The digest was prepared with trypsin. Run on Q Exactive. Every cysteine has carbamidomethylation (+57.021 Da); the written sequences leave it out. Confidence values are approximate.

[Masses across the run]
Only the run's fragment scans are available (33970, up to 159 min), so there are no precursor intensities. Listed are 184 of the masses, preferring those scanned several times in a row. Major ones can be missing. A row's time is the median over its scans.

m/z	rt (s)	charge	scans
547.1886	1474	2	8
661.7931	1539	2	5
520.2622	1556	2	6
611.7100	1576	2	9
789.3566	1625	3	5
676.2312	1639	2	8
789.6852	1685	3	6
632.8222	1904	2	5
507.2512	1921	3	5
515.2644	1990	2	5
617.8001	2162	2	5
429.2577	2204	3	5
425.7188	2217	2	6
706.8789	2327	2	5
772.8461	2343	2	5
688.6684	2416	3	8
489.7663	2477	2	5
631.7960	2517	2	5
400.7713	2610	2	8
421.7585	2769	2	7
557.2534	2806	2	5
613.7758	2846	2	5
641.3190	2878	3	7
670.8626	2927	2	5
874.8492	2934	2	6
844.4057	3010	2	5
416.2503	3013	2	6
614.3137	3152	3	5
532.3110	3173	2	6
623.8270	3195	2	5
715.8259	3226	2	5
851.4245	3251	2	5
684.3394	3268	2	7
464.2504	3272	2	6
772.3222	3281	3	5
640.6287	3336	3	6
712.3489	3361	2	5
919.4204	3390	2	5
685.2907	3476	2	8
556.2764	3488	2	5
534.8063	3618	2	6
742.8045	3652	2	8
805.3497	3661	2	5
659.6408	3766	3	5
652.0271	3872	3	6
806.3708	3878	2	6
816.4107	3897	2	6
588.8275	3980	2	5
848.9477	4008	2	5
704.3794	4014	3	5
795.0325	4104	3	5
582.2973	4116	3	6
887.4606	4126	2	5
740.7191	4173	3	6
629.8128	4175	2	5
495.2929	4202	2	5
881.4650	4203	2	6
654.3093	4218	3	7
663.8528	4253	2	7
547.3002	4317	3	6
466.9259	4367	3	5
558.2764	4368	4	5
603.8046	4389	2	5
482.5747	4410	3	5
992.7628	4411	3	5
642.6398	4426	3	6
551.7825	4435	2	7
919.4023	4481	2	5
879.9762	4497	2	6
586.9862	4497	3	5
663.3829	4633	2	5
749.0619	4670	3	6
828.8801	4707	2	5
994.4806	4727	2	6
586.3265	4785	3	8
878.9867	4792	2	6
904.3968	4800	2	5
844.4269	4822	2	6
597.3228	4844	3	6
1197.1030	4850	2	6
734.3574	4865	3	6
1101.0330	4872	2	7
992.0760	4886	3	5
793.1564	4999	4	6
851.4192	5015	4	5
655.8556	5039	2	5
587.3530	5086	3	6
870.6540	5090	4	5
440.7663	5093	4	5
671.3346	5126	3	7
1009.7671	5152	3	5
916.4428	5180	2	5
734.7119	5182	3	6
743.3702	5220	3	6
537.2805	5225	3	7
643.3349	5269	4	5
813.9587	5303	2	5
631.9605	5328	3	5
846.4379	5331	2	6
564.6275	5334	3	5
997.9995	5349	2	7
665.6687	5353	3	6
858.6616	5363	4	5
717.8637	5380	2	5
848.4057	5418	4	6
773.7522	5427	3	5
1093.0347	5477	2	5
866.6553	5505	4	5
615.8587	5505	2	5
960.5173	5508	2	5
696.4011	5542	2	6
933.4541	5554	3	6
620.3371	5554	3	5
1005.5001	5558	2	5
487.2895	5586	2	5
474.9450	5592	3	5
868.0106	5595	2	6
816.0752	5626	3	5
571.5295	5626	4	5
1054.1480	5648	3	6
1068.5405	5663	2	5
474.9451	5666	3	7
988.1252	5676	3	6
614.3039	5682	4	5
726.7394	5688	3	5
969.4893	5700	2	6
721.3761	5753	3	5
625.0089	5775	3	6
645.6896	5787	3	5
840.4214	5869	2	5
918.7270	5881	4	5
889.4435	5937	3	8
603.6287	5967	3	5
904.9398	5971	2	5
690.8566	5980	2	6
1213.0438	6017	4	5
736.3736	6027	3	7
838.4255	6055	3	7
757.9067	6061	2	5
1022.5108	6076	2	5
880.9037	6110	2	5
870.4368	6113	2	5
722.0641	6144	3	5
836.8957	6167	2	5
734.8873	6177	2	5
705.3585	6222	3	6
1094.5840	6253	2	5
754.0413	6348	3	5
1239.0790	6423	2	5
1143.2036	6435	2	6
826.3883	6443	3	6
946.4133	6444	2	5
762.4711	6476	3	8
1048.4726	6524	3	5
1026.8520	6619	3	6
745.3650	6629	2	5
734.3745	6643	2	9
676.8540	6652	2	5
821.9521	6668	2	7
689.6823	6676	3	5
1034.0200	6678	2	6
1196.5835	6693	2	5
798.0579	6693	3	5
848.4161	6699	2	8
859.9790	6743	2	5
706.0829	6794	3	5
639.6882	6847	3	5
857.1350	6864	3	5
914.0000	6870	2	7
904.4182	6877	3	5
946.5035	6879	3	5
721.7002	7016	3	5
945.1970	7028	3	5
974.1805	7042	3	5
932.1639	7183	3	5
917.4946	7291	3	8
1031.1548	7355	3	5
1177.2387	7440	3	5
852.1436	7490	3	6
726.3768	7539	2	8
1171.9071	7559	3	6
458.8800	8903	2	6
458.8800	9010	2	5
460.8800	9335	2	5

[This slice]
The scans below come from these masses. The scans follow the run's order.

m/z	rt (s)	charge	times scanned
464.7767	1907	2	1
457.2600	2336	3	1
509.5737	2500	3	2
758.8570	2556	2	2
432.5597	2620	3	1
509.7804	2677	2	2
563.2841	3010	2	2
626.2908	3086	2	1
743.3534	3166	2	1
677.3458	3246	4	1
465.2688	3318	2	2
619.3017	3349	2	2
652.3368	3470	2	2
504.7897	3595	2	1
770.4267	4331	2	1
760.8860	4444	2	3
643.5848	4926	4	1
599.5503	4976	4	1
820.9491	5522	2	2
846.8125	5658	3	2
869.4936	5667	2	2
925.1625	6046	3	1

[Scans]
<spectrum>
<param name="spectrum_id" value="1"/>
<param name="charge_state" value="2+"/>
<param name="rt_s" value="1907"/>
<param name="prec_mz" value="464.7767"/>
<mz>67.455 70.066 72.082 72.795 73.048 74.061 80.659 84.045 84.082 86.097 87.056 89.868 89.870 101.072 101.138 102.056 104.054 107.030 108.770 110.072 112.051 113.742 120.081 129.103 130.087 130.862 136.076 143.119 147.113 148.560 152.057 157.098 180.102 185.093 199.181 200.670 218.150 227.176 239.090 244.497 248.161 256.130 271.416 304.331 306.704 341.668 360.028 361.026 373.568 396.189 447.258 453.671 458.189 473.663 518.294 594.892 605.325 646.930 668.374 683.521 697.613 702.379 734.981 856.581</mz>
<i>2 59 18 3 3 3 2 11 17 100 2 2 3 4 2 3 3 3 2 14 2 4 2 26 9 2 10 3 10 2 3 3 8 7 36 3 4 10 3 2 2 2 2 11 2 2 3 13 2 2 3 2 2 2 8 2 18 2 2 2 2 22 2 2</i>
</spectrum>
Sequence: IIPSATGAAK (99%)
Interpreted peaks: 147.113 y(1), 218.150 y(2), 447.258 y(5), 518.294 y(6), 605.325 y(7), 702.379 y(8), 227.176 b(2), 129.103 y(1)-18, 130.087 y(1)-17, 199.181 a(2), 157.098 int(PS-28), 185.093 int(PS), 256.130 int(PSA), 70.066 imm(P), 74.061 imm(T), 84.082 imm(K-17), 86.097 imm(L/I)

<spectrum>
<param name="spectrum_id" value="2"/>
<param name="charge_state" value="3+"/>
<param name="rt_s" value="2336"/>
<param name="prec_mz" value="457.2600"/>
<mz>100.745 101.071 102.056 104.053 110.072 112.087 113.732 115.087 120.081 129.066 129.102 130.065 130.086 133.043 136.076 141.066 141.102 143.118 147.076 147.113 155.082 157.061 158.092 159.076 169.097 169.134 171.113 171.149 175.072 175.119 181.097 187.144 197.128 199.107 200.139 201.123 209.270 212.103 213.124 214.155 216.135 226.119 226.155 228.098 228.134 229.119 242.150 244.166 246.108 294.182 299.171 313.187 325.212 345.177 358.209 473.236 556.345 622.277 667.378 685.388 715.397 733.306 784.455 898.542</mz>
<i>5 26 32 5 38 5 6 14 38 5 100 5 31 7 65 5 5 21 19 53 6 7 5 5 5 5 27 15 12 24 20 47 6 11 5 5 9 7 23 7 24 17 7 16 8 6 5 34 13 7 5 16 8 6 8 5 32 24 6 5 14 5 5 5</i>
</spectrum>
Sequence: SSAVQIVEPSKPK (98%)
Interpreted peaks: 147.113 y(1), 244.166 y(2), 556.345 y(5), 784.455 y(7), 175.072 b(2), 246.108 b(3), 345.177 b(4), 473.236 b(5), 685.388 b(7), 129.102 y(1)-18, 130.086 y(1)-17, 226.155 y(2)-18, 157.061 b(2)-18, 228.098 b(3)-18, 667.378 b(7)-18, 147.076 a(2), 299.171 int(AVQ), 313.187 int(PSK), 101.071 imm(Q), 102.056 imm(E)

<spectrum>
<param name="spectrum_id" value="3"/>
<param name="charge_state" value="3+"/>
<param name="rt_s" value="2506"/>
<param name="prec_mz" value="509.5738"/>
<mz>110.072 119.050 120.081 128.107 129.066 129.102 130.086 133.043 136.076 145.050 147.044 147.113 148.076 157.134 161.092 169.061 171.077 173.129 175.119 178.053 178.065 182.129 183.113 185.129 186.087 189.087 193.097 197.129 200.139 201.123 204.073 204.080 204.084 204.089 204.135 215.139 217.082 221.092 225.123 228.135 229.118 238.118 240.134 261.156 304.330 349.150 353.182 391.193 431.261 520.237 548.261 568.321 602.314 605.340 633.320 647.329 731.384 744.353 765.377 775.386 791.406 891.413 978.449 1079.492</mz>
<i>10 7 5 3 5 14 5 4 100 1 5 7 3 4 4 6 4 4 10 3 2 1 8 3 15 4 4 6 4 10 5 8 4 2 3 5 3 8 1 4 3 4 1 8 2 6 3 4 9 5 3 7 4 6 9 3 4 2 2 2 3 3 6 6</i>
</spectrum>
Sequence: YGQVTSCYHGLGGK (99%)
Interpreted peaks: 147.113 y(1), 204.135 y(2), 261.156 y(3), 431.261 y(5), 568.321 y(6), 731.384 y(7), 891.413 y(8), 978.449 y(9), 1079.492 y(10), 221.092 b(2), 349.150 b(3), 129.102 y(1)-18, 130.086 y(1)-17, 193.097 a(2), 161.092 int(TS-28), 171.077 int(TS-18), 173.129 int(VT-28), 183.113 int(VT-18), 186.087 int(GQ), 189.087 int(TS), 200.139 int(QV-28), 201.123 int(VT), 228.135 int(QV), 110.072 imm(H), 133.043 imm(C(cam)), 136.076 imm(Y)

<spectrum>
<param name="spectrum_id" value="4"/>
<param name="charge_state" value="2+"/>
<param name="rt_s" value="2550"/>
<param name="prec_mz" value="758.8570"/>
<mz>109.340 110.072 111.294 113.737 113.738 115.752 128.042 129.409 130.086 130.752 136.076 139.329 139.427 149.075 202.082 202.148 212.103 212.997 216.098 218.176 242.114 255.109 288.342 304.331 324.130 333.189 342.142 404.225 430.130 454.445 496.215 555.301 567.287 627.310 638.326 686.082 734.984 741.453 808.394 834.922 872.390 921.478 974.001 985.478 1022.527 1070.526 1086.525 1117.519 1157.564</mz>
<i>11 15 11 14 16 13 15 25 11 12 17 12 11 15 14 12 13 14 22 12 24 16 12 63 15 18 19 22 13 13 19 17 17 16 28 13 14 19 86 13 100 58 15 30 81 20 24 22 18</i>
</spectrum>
Sequence: AGSGSATLSM(+15.99)AYAGTR (99%)
Interpreted peaks: 333.189 y(3), 404.225 y(4), 567.287 y(5), 638.326 y(6), 872.390 y(8), 985.478 y(9), 1086.525 y(10), 1157.564 y(11), 216.098 b(3), 808.394 y(8)-64, 921.478 y(9)-64, 1022.527 y(10)-64, 255.109 b(4)-18, 342.142 b(5)-18, 627.310 b(8)-18, 202.082 int(GSG), 136.076 imm(Y)

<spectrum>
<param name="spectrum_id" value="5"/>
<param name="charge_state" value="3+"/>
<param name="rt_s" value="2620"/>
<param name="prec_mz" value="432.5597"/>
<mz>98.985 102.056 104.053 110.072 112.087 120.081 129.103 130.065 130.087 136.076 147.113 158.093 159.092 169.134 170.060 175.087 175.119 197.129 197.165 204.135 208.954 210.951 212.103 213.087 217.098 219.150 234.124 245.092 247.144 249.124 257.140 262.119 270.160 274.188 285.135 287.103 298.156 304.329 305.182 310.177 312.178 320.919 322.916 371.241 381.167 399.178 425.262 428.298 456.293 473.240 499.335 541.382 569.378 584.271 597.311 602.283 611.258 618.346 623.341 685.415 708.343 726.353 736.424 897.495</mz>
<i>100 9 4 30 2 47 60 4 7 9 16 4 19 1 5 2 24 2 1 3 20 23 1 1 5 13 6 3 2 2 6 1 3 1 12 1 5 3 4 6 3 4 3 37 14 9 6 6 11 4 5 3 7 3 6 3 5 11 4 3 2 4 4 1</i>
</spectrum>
Sequence: HFNPDWKPVR (99%)
Interpreted peaks: 175.119 y(1), 274.188 y(2), 371.241 y(3), 499.335 y(4), 685.415 y(5), 897.495 y(7), 285.135 b(2), 399.178 b(3), 611.258 b(5), 158.093 y(1)-17, 381.167 b(3)-18, 257.140 a(2), 110.072 imm(H), 112.087 imm(R-17), 120.081 imm(F), 159.092 imm(W)

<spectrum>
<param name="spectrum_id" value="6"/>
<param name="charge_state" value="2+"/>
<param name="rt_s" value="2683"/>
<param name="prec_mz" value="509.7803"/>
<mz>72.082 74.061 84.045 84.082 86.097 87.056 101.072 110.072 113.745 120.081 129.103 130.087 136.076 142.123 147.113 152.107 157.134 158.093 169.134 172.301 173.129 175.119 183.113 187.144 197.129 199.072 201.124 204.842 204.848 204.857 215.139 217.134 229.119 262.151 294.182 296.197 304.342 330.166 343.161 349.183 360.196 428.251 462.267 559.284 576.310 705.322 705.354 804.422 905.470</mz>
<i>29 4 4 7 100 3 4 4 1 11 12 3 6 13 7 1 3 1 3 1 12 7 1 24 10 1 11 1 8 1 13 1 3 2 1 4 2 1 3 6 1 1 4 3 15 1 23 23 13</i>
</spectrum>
Sequence: ITVENLSSR (99%)
Interpreted peaks: 175.119 y(1), 262.151 y(2), 349.183 y(3), 462.267 y(4), 576.310 y(5), 705.354 y(6), 804.422 y(7), 905.470 y(8), 215.139 b(2), 158.093 y(1)-17, 559.284 y(5)-17, 197.129 b(2)-18, 296.197 b(3)-18, 187.144 a(2), 173.129 int(TV-28), 183.113 int(TV-18), 201.124 int(TV), 229.119 int(VE), 330.166 int(TVE), 343.161 int(VEN), 72.082 imm(V), 74.061 imm(T), 84.045 imm(E-18), 86.097 imm(L/I), 87.056 imm(N)

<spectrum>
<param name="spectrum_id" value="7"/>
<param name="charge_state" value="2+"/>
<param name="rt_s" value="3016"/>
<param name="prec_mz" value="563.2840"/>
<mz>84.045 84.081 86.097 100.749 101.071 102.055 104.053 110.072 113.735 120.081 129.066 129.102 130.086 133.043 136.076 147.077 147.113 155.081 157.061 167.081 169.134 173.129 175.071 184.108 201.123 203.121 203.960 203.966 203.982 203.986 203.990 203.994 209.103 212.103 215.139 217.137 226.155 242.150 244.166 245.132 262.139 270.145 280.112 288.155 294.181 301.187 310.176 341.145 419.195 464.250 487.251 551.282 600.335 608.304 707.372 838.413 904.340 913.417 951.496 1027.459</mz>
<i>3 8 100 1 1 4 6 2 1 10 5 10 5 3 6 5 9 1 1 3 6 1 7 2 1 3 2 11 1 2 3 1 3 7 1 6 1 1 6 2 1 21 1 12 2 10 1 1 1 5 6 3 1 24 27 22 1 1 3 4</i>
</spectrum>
Sequence: SSIMVGSYGPK (99%)
Interpreted peaks: 147.113 y(1), 244.166 y(2), 301.187 y(3), 464.250 y(4), 551.282 y(5), 608.304 y(6), 707.372 y(7), 838.413 y(8), 951.496 y(9), 175.071 b(2), 288.155 b(3), 419.195 b(4), 129.102 y(1)-18, 130.086 y(1)-17, 226.155 y(2)-18, 157.061 b(2)-18, 270.145 b(3)-18, 147.077 a(2), 155.081 int(GP), 173.129 int(SI-28), 201.123 int(SI), 217.137 int(IM-28), 245.132 int(IM), 84.081 imm(K-17), 86.097 imm(L/I), 104.053 imm(M), 136.076 imm(Y)

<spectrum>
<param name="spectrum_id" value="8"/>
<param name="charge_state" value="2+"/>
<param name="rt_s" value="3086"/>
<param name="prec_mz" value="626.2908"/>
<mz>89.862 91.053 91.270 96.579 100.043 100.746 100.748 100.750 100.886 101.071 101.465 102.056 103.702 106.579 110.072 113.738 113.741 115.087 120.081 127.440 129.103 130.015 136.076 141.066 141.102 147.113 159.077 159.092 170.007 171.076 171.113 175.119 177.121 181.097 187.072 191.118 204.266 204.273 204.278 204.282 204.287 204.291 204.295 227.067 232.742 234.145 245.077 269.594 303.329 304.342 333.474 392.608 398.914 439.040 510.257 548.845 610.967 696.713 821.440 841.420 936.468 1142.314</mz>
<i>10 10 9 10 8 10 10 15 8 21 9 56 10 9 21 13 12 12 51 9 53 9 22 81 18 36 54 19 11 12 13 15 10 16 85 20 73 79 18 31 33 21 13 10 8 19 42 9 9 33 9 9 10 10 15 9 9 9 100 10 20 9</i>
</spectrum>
Sequence: ADEDPTLFESK (99%)
Interpreted peaks: 147.113 y(1), 234.145 y(2), 510.257 y(4), 821.440 y(7), 936.468 y(8), 187.072 b(2), 129.103 y(1)-18, 159.077 a(2), 102.056 imm(E), 120.081 imm(F)

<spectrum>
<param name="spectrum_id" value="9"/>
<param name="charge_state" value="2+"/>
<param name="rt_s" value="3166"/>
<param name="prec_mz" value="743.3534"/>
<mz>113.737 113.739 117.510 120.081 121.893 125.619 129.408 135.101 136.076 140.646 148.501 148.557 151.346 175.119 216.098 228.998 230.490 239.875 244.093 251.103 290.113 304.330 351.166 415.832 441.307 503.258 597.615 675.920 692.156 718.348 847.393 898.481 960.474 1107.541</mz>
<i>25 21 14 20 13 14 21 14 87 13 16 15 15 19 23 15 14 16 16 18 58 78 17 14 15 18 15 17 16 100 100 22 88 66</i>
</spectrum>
Sequence: YSGAFLEGGTPSGSR (99%)
Interpreted peaks: 175.119 y(1), 503.258 y(5), 718.348 y(8), 847.393 y(9), 960.474 y(10), 1107.541 y(11), 251.103 b(2), 351.166 y(8)-17(2+), 290.113 b(3)-18, 216.098 int(SGA), 244.093 int(EGG), 120.081 imm(F), 136.076 imm(Y)

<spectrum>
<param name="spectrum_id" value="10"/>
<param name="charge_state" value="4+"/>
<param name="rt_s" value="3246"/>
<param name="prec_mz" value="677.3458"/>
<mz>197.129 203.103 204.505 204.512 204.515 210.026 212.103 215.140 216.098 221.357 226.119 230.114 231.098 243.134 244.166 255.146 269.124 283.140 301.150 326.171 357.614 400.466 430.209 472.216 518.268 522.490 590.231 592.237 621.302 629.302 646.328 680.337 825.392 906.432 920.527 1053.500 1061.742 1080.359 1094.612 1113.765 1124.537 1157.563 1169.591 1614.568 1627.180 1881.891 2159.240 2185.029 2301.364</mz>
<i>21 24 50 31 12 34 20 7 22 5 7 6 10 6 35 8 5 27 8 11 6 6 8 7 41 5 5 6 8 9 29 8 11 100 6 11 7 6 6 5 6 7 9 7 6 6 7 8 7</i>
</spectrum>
Sequence: no confident match

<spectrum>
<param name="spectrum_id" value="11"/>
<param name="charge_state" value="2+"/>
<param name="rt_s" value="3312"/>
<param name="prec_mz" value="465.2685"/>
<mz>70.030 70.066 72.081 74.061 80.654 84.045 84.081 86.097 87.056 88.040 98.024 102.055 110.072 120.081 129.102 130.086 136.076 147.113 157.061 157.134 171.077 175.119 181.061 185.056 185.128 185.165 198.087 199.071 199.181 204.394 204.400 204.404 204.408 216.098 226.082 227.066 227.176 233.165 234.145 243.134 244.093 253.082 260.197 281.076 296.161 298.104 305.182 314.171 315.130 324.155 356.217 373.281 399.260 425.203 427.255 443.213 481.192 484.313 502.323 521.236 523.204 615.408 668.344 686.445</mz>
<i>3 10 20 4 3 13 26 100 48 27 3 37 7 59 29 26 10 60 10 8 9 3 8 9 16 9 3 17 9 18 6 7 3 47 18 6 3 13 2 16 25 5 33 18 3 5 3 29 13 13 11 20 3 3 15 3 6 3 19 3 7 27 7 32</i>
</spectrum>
Sequence: NEALEIIK (95%)
Interpreted peaks: 147.113 y(1), 260.197 y(2), 373.281 y(3), 502.323 y(4), 615.408 y(5), 686.445 y(6), 244.093 b(2), 315.130 b(3), 129.102 y(1)-18, 130.086 y(1)-17, 484.313 y(4)-18, 226.082 b(2)-18, 227.066 b(2)-17, 298.104 b(3)-17, 87.056 a(1), 216.098 a(2), 157.134 int(AL-28), 185.128 int(AL), 199.181 int(II-28), 227.176 int(II), 243.134 int(LE), 296.161 int(EAL-18), 314.171 int(EAL), 356.217 int(LEI), 427.255 int(ALEI), 443.213 int(EALE), 84.045 imm(E-18), 84.081 imm(K-17), 86.097 imm(L/I), 102.055 imm(E)

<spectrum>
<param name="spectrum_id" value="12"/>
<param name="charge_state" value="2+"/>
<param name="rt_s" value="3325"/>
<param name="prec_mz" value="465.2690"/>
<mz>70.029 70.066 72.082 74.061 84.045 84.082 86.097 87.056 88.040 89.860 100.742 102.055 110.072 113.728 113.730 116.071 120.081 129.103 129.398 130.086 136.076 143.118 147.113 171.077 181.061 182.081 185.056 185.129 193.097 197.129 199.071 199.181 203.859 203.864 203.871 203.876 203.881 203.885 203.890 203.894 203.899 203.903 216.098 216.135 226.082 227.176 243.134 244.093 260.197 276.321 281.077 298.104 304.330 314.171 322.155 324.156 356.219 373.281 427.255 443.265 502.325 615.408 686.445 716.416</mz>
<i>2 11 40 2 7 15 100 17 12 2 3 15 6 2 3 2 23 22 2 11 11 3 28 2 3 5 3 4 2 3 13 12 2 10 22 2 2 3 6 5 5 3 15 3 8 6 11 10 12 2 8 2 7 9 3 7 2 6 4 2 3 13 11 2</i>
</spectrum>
The same precursor as scan 11 and at about the same time. Shared peaks include that scan's b(2), y(1), y(2), y(3), y(4), y(5) and y(6).
Sequence: NEALEIIK (95%)
Interpreted peaks: 147.113 y(1), 260.197 y(2), 373.281 y(3), 502.325 y(4), 615.408 y(5), 686.445 y(6), 244.093 b(2), 129.103 y(1)-18, 130.086 y(1)-17, 226.082 b(2)-18, 298.104 b(3)-17, 87.056 a(1), 216.098 a(2), 314.171 int(EAL), 356.219 int(LEI), 427.255 int(ALEI), 84.045 imm(E-18), 84.082 imm(K-17), 86.097 imm(L/I), 102.055 imm(E)

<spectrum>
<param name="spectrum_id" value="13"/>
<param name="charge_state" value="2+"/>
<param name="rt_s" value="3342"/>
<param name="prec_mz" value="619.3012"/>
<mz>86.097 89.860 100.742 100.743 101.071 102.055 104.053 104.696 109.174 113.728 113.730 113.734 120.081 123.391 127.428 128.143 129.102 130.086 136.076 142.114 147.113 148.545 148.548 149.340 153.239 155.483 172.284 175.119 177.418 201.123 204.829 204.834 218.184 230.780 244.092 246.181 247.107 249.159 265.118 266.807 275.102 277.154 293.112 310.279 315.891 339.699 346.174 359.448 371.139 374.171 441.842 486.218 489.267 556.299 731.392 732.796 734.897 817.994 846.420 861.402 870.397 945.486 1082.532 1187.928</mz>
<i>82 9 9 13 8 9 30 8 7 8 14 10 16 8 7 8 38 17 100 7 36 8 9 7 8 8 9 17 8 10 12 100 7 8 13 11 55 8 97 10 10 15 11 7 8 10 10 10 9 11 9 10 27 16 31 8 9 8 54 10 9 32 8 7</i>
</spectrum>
Sequence: EYVDIENEVK (99%)
Interpreted peaks: 147.113 y(1), 246.181 y(2), 489.267 y(4), 731.392 y(6), 846.420 y(7), 945.486 y(8), 293.112 b(2), 129.102 y(1)-18, 130.086 y(1)-17, 275.102 b(2)-18, 374.171 b(3)-18, 102.055 a(1), 265.118 a(2), 244.092 int(EN), 486.218 int(IENE), 86.097 imm(L/I), 136.076 imm(Y)

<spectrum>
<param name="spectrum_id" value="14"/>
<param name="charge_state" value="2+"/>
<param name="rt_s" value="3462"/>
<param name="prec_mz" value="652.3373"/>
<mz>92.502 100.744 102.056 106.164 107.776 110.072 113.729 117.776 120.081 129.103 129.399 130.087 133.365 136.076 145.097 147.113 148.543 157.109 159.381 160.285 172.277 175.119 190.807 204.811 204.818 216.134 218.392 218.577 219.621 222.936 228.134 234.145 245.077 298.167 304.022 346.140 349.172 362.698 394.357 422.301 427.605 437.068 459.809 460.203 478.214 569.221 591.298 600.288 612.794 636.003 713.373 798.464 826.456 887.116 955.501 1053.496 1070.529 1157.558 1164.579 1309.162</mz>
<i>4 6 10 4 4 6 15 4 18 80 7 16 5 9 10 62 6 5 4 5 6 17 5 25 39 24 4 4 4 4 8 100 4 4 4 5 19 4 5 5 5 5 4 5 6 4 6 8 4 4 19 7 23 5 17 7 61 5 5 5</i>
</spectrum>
Sequence: RWEQLLEDSK (99%)
Interpreted peaks: 147.113 y(1), 234.145 y(2), 349.172 y(3), 478.214 y(4), 591.298 y(5), 600.288 b(4), 713.373 b(5), 826.456 b(6), 955.501 b(7), 1070.529 b(8), 1157.558 b(9), 129.103 y(1)-18, 130.087 y(1)-17, 216.134 y(2)-18, 460.203 y(4)-18, 1053.496 b(8)-17, 798.464 a(6), 245.077 int(ED), 102.056 imm(E)

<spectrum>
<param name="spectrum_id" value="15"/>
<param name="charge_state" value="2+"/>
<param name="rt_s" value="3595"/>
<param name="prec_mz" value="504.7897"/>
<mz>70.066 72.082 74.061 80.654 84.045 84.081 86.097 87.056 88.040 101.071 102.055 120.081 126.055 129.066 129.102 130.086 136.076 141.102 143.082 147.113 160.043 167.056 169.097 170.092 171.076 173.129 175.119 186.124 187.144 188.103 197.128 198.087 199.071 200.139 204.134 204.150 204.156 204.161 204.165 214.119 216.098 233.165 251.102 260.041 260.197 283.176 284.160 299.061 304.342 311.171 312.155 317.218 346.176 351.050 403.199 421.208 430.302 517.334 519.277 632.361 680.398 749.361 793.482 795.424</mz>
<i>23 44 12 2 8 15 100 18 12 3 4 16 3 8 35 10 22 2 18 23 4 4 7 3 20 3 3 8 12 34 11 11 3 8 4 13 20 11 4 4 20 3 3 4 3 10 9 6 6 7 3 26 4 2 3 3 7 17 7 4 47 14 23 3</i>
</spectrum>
Sequence: NTIYSIGLK (99%)
Interpreted peaks: 147.113 y(1), 260.197 y(2), 317.218 y(3), 430.302 y(4), 517.334 y(5), 680.398 y(6), 793.482 y(7), 216.098 b(2), 129.102 y(1)-18, 130.086 y(1)-17, 198.087 b(2)-18, 199.071 b(2)-17, 311.171 b(3)-18, 312.155 b(3)-17, 87.056 a(1), 188.103 a(2), 251.102 int(YS), 421.208 int(YSIG), 74.061 imm(T), 84.081 imm(K-17), 86.097 imm(L/I), 136.076 imm(Y)

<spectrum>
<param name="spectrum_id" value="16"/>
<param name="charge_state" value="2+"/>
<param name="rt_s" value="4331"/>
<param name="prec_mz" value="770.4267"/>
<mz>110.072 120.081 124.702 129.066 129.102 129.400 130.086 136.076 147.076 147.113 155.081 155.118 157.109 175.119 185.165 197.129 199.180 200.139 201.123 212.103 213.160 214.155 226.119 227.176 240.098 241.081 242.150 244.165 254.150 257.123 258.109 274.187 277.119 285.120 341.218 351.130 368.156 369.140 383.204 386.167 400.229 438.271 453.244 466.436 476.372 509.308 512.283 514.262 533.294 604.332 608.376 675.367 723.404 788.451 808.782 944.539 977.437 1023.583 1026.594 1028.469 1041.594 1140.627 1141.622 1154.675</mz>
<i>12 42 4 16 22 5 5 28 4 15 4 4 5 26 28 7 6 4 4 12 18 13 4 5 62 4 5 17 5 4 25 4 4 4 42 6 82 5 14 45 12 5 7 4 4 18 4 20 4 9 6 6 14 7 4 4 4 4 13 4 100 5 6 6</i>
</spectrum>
Sequence: EQQIPGVLAAVDATK (95%)
Interpreted peaks: 147.113 y(1), 533.294 y(5), 604.332 y(6), 675.367 y(7), 788.451 y(8), 944.539 y(10), 1041.594 y(11), 1154.675 y(12), 258.109 b(2), 386.167 b(3), 129.102 y(1)-18, 130.086 y(1)-17, 1023.583 y(11)-18, 240.098 b(2)-18, 241.081 b(2)-17, 368.156 b(3)-18, 369.140 b(3)-17, 155.081 int(PG), 185.165 int(VL-28), 213.160 int(VL), 214.155 int(QI-28), 242.150 int(QI), 254.150 int(PGV), 257.123 int(QQ), 341.218 int(GVLA), 438.271 int(PGVLA), 509.308 int(PGVLAA)

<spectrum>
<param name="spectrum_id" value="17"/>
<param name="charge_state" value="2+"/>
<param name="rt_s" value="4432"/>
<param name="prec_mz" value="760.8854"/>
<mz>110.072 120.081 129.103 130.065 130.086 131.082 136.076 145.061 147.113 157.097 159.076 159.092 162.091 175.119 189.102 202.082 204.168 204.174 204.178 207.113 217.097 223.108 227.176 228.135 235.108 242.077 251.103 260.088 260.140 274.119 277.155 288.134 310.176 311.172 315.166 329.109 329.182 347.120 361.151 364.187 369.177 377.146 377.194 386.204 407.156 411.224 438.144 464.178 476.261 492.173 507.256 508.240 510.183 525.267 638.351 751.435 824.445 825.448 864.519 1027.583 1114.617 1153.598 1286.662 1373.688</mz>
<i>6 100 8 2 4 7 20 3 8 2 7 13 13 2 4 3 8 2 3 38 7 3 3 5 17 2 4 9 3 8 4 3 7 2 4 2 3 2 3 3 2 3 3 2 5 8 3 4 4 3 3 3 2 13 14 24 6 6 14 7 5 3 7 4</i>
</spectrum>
Sequence: FSGDSYIILNTYK (99%)
Interpreted peaks: 147.113 y(1), 310.176 y(2), 411.224 y(3), 525.267 y(4), 638.351 y(5), 751.435 y(6), 864.519 y(7), 1027.583 y(8), 1114.617 y(9), 1286.662 y(11), 1373.688 y(12), 235.108 b(2), 407.156 b(4), 129.103 y(1)-18, 130.086 y(1)-17, 507.256 y(4)-18, 508.240 y(4)-17, 217.097 b(2)-18, 274.119 b(3)-18, 207.113 a(2), 145.061 int(SG), 223.108 int(SY-28), 227.176 int(II), 228.135 int(LN), 242.077 int(SGD-18), 251.103 int(SY), 260.088 int(SGD), 277.155 int(YI), 311.172 int(LNT-18), 329.182 int(LNT), 347.120 int(SGDS), 364.187 int(SYI), 120.081 imm(F), 136.076 imm(Y)

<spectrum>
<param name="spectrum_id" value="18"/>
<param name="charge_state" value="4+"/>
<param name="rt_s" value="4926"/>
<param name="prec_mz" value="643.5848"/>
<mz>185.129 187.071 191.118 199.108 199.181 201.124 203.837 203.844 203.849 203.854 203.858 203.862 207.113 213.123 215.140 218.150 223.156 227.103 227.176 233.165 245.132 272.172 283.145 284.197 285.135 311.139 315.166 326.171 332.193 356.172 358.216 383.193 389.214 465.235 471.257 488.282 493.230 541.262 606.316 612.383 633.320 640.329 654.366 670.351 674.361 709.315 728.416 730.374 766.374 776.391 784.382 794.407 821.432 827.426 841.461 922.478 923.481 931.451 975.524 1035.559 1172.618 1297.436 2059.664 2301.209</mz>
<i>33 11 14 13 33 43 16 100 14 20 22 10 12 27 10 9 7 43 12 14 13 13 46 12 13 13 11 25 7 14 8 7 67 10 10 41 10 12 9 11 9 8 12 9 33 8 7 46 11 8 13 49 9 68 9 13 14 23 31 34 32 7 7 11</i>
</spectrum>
Sequence: GEKPEVGSFIAFHHITFWVGNAK (99%)
Interpreted peaks: 218.150 y(2), 332.193 y(3), 389.214 y(4), 488.282 y(5), 674.361 y(6), 821.432 y(7), 922.478 y(8), 1035.559 y(9), 1172.618 y(10), 187.071 b(2), 315.166 b(3), 541.262 b(5), 640.329 b(6), 784.382 b(8), 931.451 b(9), 633.320 b(17)(3+), 201.124 y(2)-17, 471.257 y(5)-17, 766.374 b(8)-18, 326.171 int(PEV), 356.172 int(AFH), 383.193 int(PEVG), 493.230 int(AFHH), 923.481 y(8) isotope

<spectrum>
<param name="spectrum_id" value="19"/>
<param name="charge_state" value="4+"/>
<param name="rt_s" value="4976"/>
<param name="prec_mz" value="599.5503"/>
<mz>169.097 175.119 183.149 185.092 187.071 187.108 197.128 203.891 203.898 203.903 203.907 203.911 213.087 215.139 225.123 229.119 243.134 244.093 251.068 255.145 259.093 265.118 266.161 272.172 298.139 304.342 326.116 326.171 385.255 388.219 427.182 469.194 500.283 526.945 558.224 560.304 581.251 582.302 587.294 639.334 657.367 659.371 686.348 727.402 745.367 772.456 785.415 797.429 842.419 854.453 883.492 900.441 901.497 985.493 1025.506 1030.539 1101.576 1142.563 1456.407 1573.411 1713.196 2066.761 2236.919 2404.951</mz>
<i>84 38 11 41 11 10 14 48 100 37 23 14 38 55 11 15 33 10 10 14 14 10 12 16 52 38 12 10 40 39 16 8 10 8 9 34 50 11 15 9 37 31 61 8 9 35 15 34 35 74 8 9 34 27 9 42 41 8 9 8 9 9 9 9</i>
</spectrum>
Sequence: KHPDADTLFVEEIDVGEDLPR (90%)
Interpreted peaks: 175.119 y(1), 272.172 y(2), 385.255 y(3), 500.283 y(4), 686.348 y(6), 785.415 y(7), 900.441 y(8), 1142.563 y(10), 266.161 b(2), 1025.506 b(9), 255.145 y(2)-17

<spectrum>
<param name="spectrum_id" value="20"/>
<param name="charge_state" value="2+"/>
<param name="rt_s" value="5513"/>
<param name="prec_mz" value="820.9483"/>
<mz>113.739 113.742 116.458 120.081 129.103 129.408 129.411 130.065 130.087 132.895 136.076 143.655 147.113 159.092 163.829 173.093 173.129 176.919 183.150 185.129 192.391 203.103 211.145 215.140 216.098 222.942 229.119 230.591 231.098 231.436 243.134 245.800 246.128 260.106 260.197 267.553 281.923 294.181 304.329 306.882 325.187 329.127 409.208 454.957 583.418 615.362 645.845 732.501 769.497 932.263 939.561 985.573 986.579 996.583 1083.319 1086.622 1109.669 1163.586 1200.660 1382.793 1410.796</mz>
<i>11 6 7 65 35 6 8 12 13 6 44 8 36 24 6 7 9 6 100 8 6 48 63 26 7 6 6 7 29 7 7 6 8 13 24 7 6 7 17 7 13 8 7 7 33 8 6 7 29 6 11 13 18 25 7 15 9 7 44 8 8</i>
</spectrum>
Sequence: TEPLNTSEWPLLLK (99%)
Interpreted peaks: 147.113 y(1), 260.197 y(2), 583.418 y(5), 769.497 y(6), 985.573 y(8), 1086.622 y(9), 1200.660 y(10), 1410.796 y(12), 231.098 b(2), 129.103 y(1)-18, 130.087 y(1)-17, 203.103 a(2), 325.187 int(PLN), 159.092 imm(W)

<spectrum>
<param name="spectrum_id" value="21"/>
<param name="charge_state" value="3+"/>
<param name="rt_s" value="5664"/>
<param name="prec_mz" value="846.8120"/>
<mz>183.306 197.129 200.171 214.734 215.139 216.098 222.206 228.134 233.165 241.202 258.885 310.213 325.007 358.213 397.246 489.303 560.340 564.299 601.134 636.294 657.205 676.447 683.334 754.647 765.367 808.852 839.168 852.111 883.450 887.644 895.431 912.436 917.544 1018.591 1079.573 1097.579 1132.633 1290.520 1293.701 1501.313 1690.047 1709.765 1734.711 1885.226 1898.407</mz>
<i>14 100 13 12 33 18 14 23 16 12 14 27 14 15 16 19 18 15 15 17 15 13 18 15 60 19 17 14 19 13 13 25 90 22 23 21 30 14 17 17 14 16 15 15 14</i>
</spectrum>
Sequence: LPVSPTSNSLTPVINTPFIAVGSVK (90%)
Interpreted peaks: 489.303 y(5), 560.340 y(6), 917.544 y(9), 1018.591 y(10), 1132.633 y(11), 310.213 b(3), 397.246 b(4), 883.450 b(9), 1097.579 b(11), 1293.701 b(13), 1079.573 b(11)-18, 228.134 int(AVG), 358.213 int(PFI)

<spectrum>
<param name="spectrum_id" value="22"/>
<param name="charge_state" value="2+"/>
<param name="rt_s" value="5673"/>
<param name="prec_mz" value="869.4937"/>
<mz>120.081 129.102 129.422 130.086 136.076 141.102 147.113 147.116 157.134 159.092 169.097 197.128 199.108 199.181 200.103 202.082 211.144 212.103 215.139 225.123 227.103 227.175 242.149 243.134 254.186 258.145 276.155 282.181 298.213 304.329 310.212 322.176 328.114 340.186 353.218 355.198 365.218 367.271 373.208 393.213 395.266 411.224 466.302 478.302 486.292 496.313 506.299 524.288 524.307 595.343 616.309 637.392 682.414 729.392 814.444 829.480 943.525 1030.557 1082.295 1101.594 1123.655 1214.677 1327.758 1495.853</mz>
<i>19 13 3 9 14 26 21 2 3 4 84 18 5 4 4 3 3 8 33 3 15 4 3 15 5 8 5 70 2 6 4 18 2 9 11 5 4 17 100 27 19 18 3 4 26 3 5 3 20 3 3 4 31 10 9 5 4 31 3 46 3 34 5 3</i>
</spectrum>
Sequence: ELPALIASNFPVLPEK (99%)
Interpreted peaks: 147.113 y(1), 276.155 y(2), 373.208 y(3), 486.292 y(4), 682.414 y(6), 829.480 y(7), 943.525 y(8), 1030.557 y(9), 1101.594 y(10), 1214.677 y(11), 1327.758 y(12), 1495.853 y(14), 243.134 b(2), 340.186 b(3), 411.224 b(4), 524.307 b(5), 637.392 b(6), 129.102 y(1)-18, 130.086 y(1)-17, 258.145 y(2)-18, 355.198 y(3)-18, 225.123 b(2)-18, 322.176 b(3)-18, 393.213 b(4)-18, 506.299 b(5)-18, 215.139 a(2), 496.313 a(5), 141.102 int(PA-28), 169.097 int(PA), 197.128 int(PV), 199.108 int(PE-28), 199.181 int(LI-28), 202.082 int(SN), 211.144 int(LP), 227.103 int(PE), 227.175 int(LI), 282.181 int(LPA), 298.213 int(ALI), 310.212 int(PVL), 395.266 int(LPAL), 466.302 int(PALIA), 120.081 imm(F)

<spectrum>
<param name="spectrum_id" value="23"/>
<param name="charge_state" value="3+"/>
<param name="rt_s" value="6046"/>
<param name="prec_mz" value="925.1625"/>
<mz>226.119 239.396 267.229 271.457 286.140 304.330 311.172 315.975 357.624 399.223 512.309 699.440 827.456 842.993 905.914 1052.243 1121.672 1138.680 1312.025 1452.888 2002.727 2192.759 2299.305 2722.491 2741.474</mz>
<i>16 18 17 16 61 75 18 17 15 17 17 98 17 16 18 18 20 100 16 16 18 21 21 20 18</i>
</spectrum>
Sequence: VGELIEDMVGYNLTTPQTLPSGVLVK (60%)
Interpreted peaks: 699.440 y(7), 1138.680 y(11), 286.140 b(3), 399.223 b(4), 512.309 b(5), 226.119 int(PQ)

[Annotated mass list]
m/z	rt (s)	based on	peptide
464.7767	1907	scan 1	IIPSATGAAK
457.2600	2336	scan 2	SSAVQIVEPSKPK
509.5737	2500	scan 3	YGQVTSCYHGLGGK
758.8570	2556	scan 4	AGSGSATLSM(+15.99)AYAGTR
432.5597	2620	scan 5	HFNPDWKPVR
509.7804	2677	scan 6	ITVENLSSR
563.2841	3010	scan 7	SSIMVGSYGPK
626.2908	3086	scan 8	ADEDPTLFESK
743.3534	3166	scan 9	YSGAFLEGGTPSGSR
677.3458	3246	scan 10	unknown
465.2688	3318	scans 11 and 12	NEALEIIK
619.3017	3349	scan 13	EYVDIENEVK
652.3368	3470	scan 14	RWEQLLEDSK
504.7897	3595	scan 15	NTIYSIGLK
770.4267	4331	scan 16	EQQIPGVLAAVDATK
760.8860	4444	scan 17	FSGDSYIILNTYK
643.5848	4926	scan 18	GEKPEVGSFIAFHHITFWVGNAK
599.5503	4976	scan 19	KHPDADTLFVEEIDVGEDLPR
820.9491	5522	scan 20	TEPLNTSEWPLLLK
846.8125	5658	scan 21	LPVSPTSNSLTPVINTPFIAVGSVK
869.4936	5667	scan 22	ELPALIASNFPVLPEK
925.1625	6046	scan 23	VGELIEDMVGYNLTTPQTLPSGVLVK (uncertain)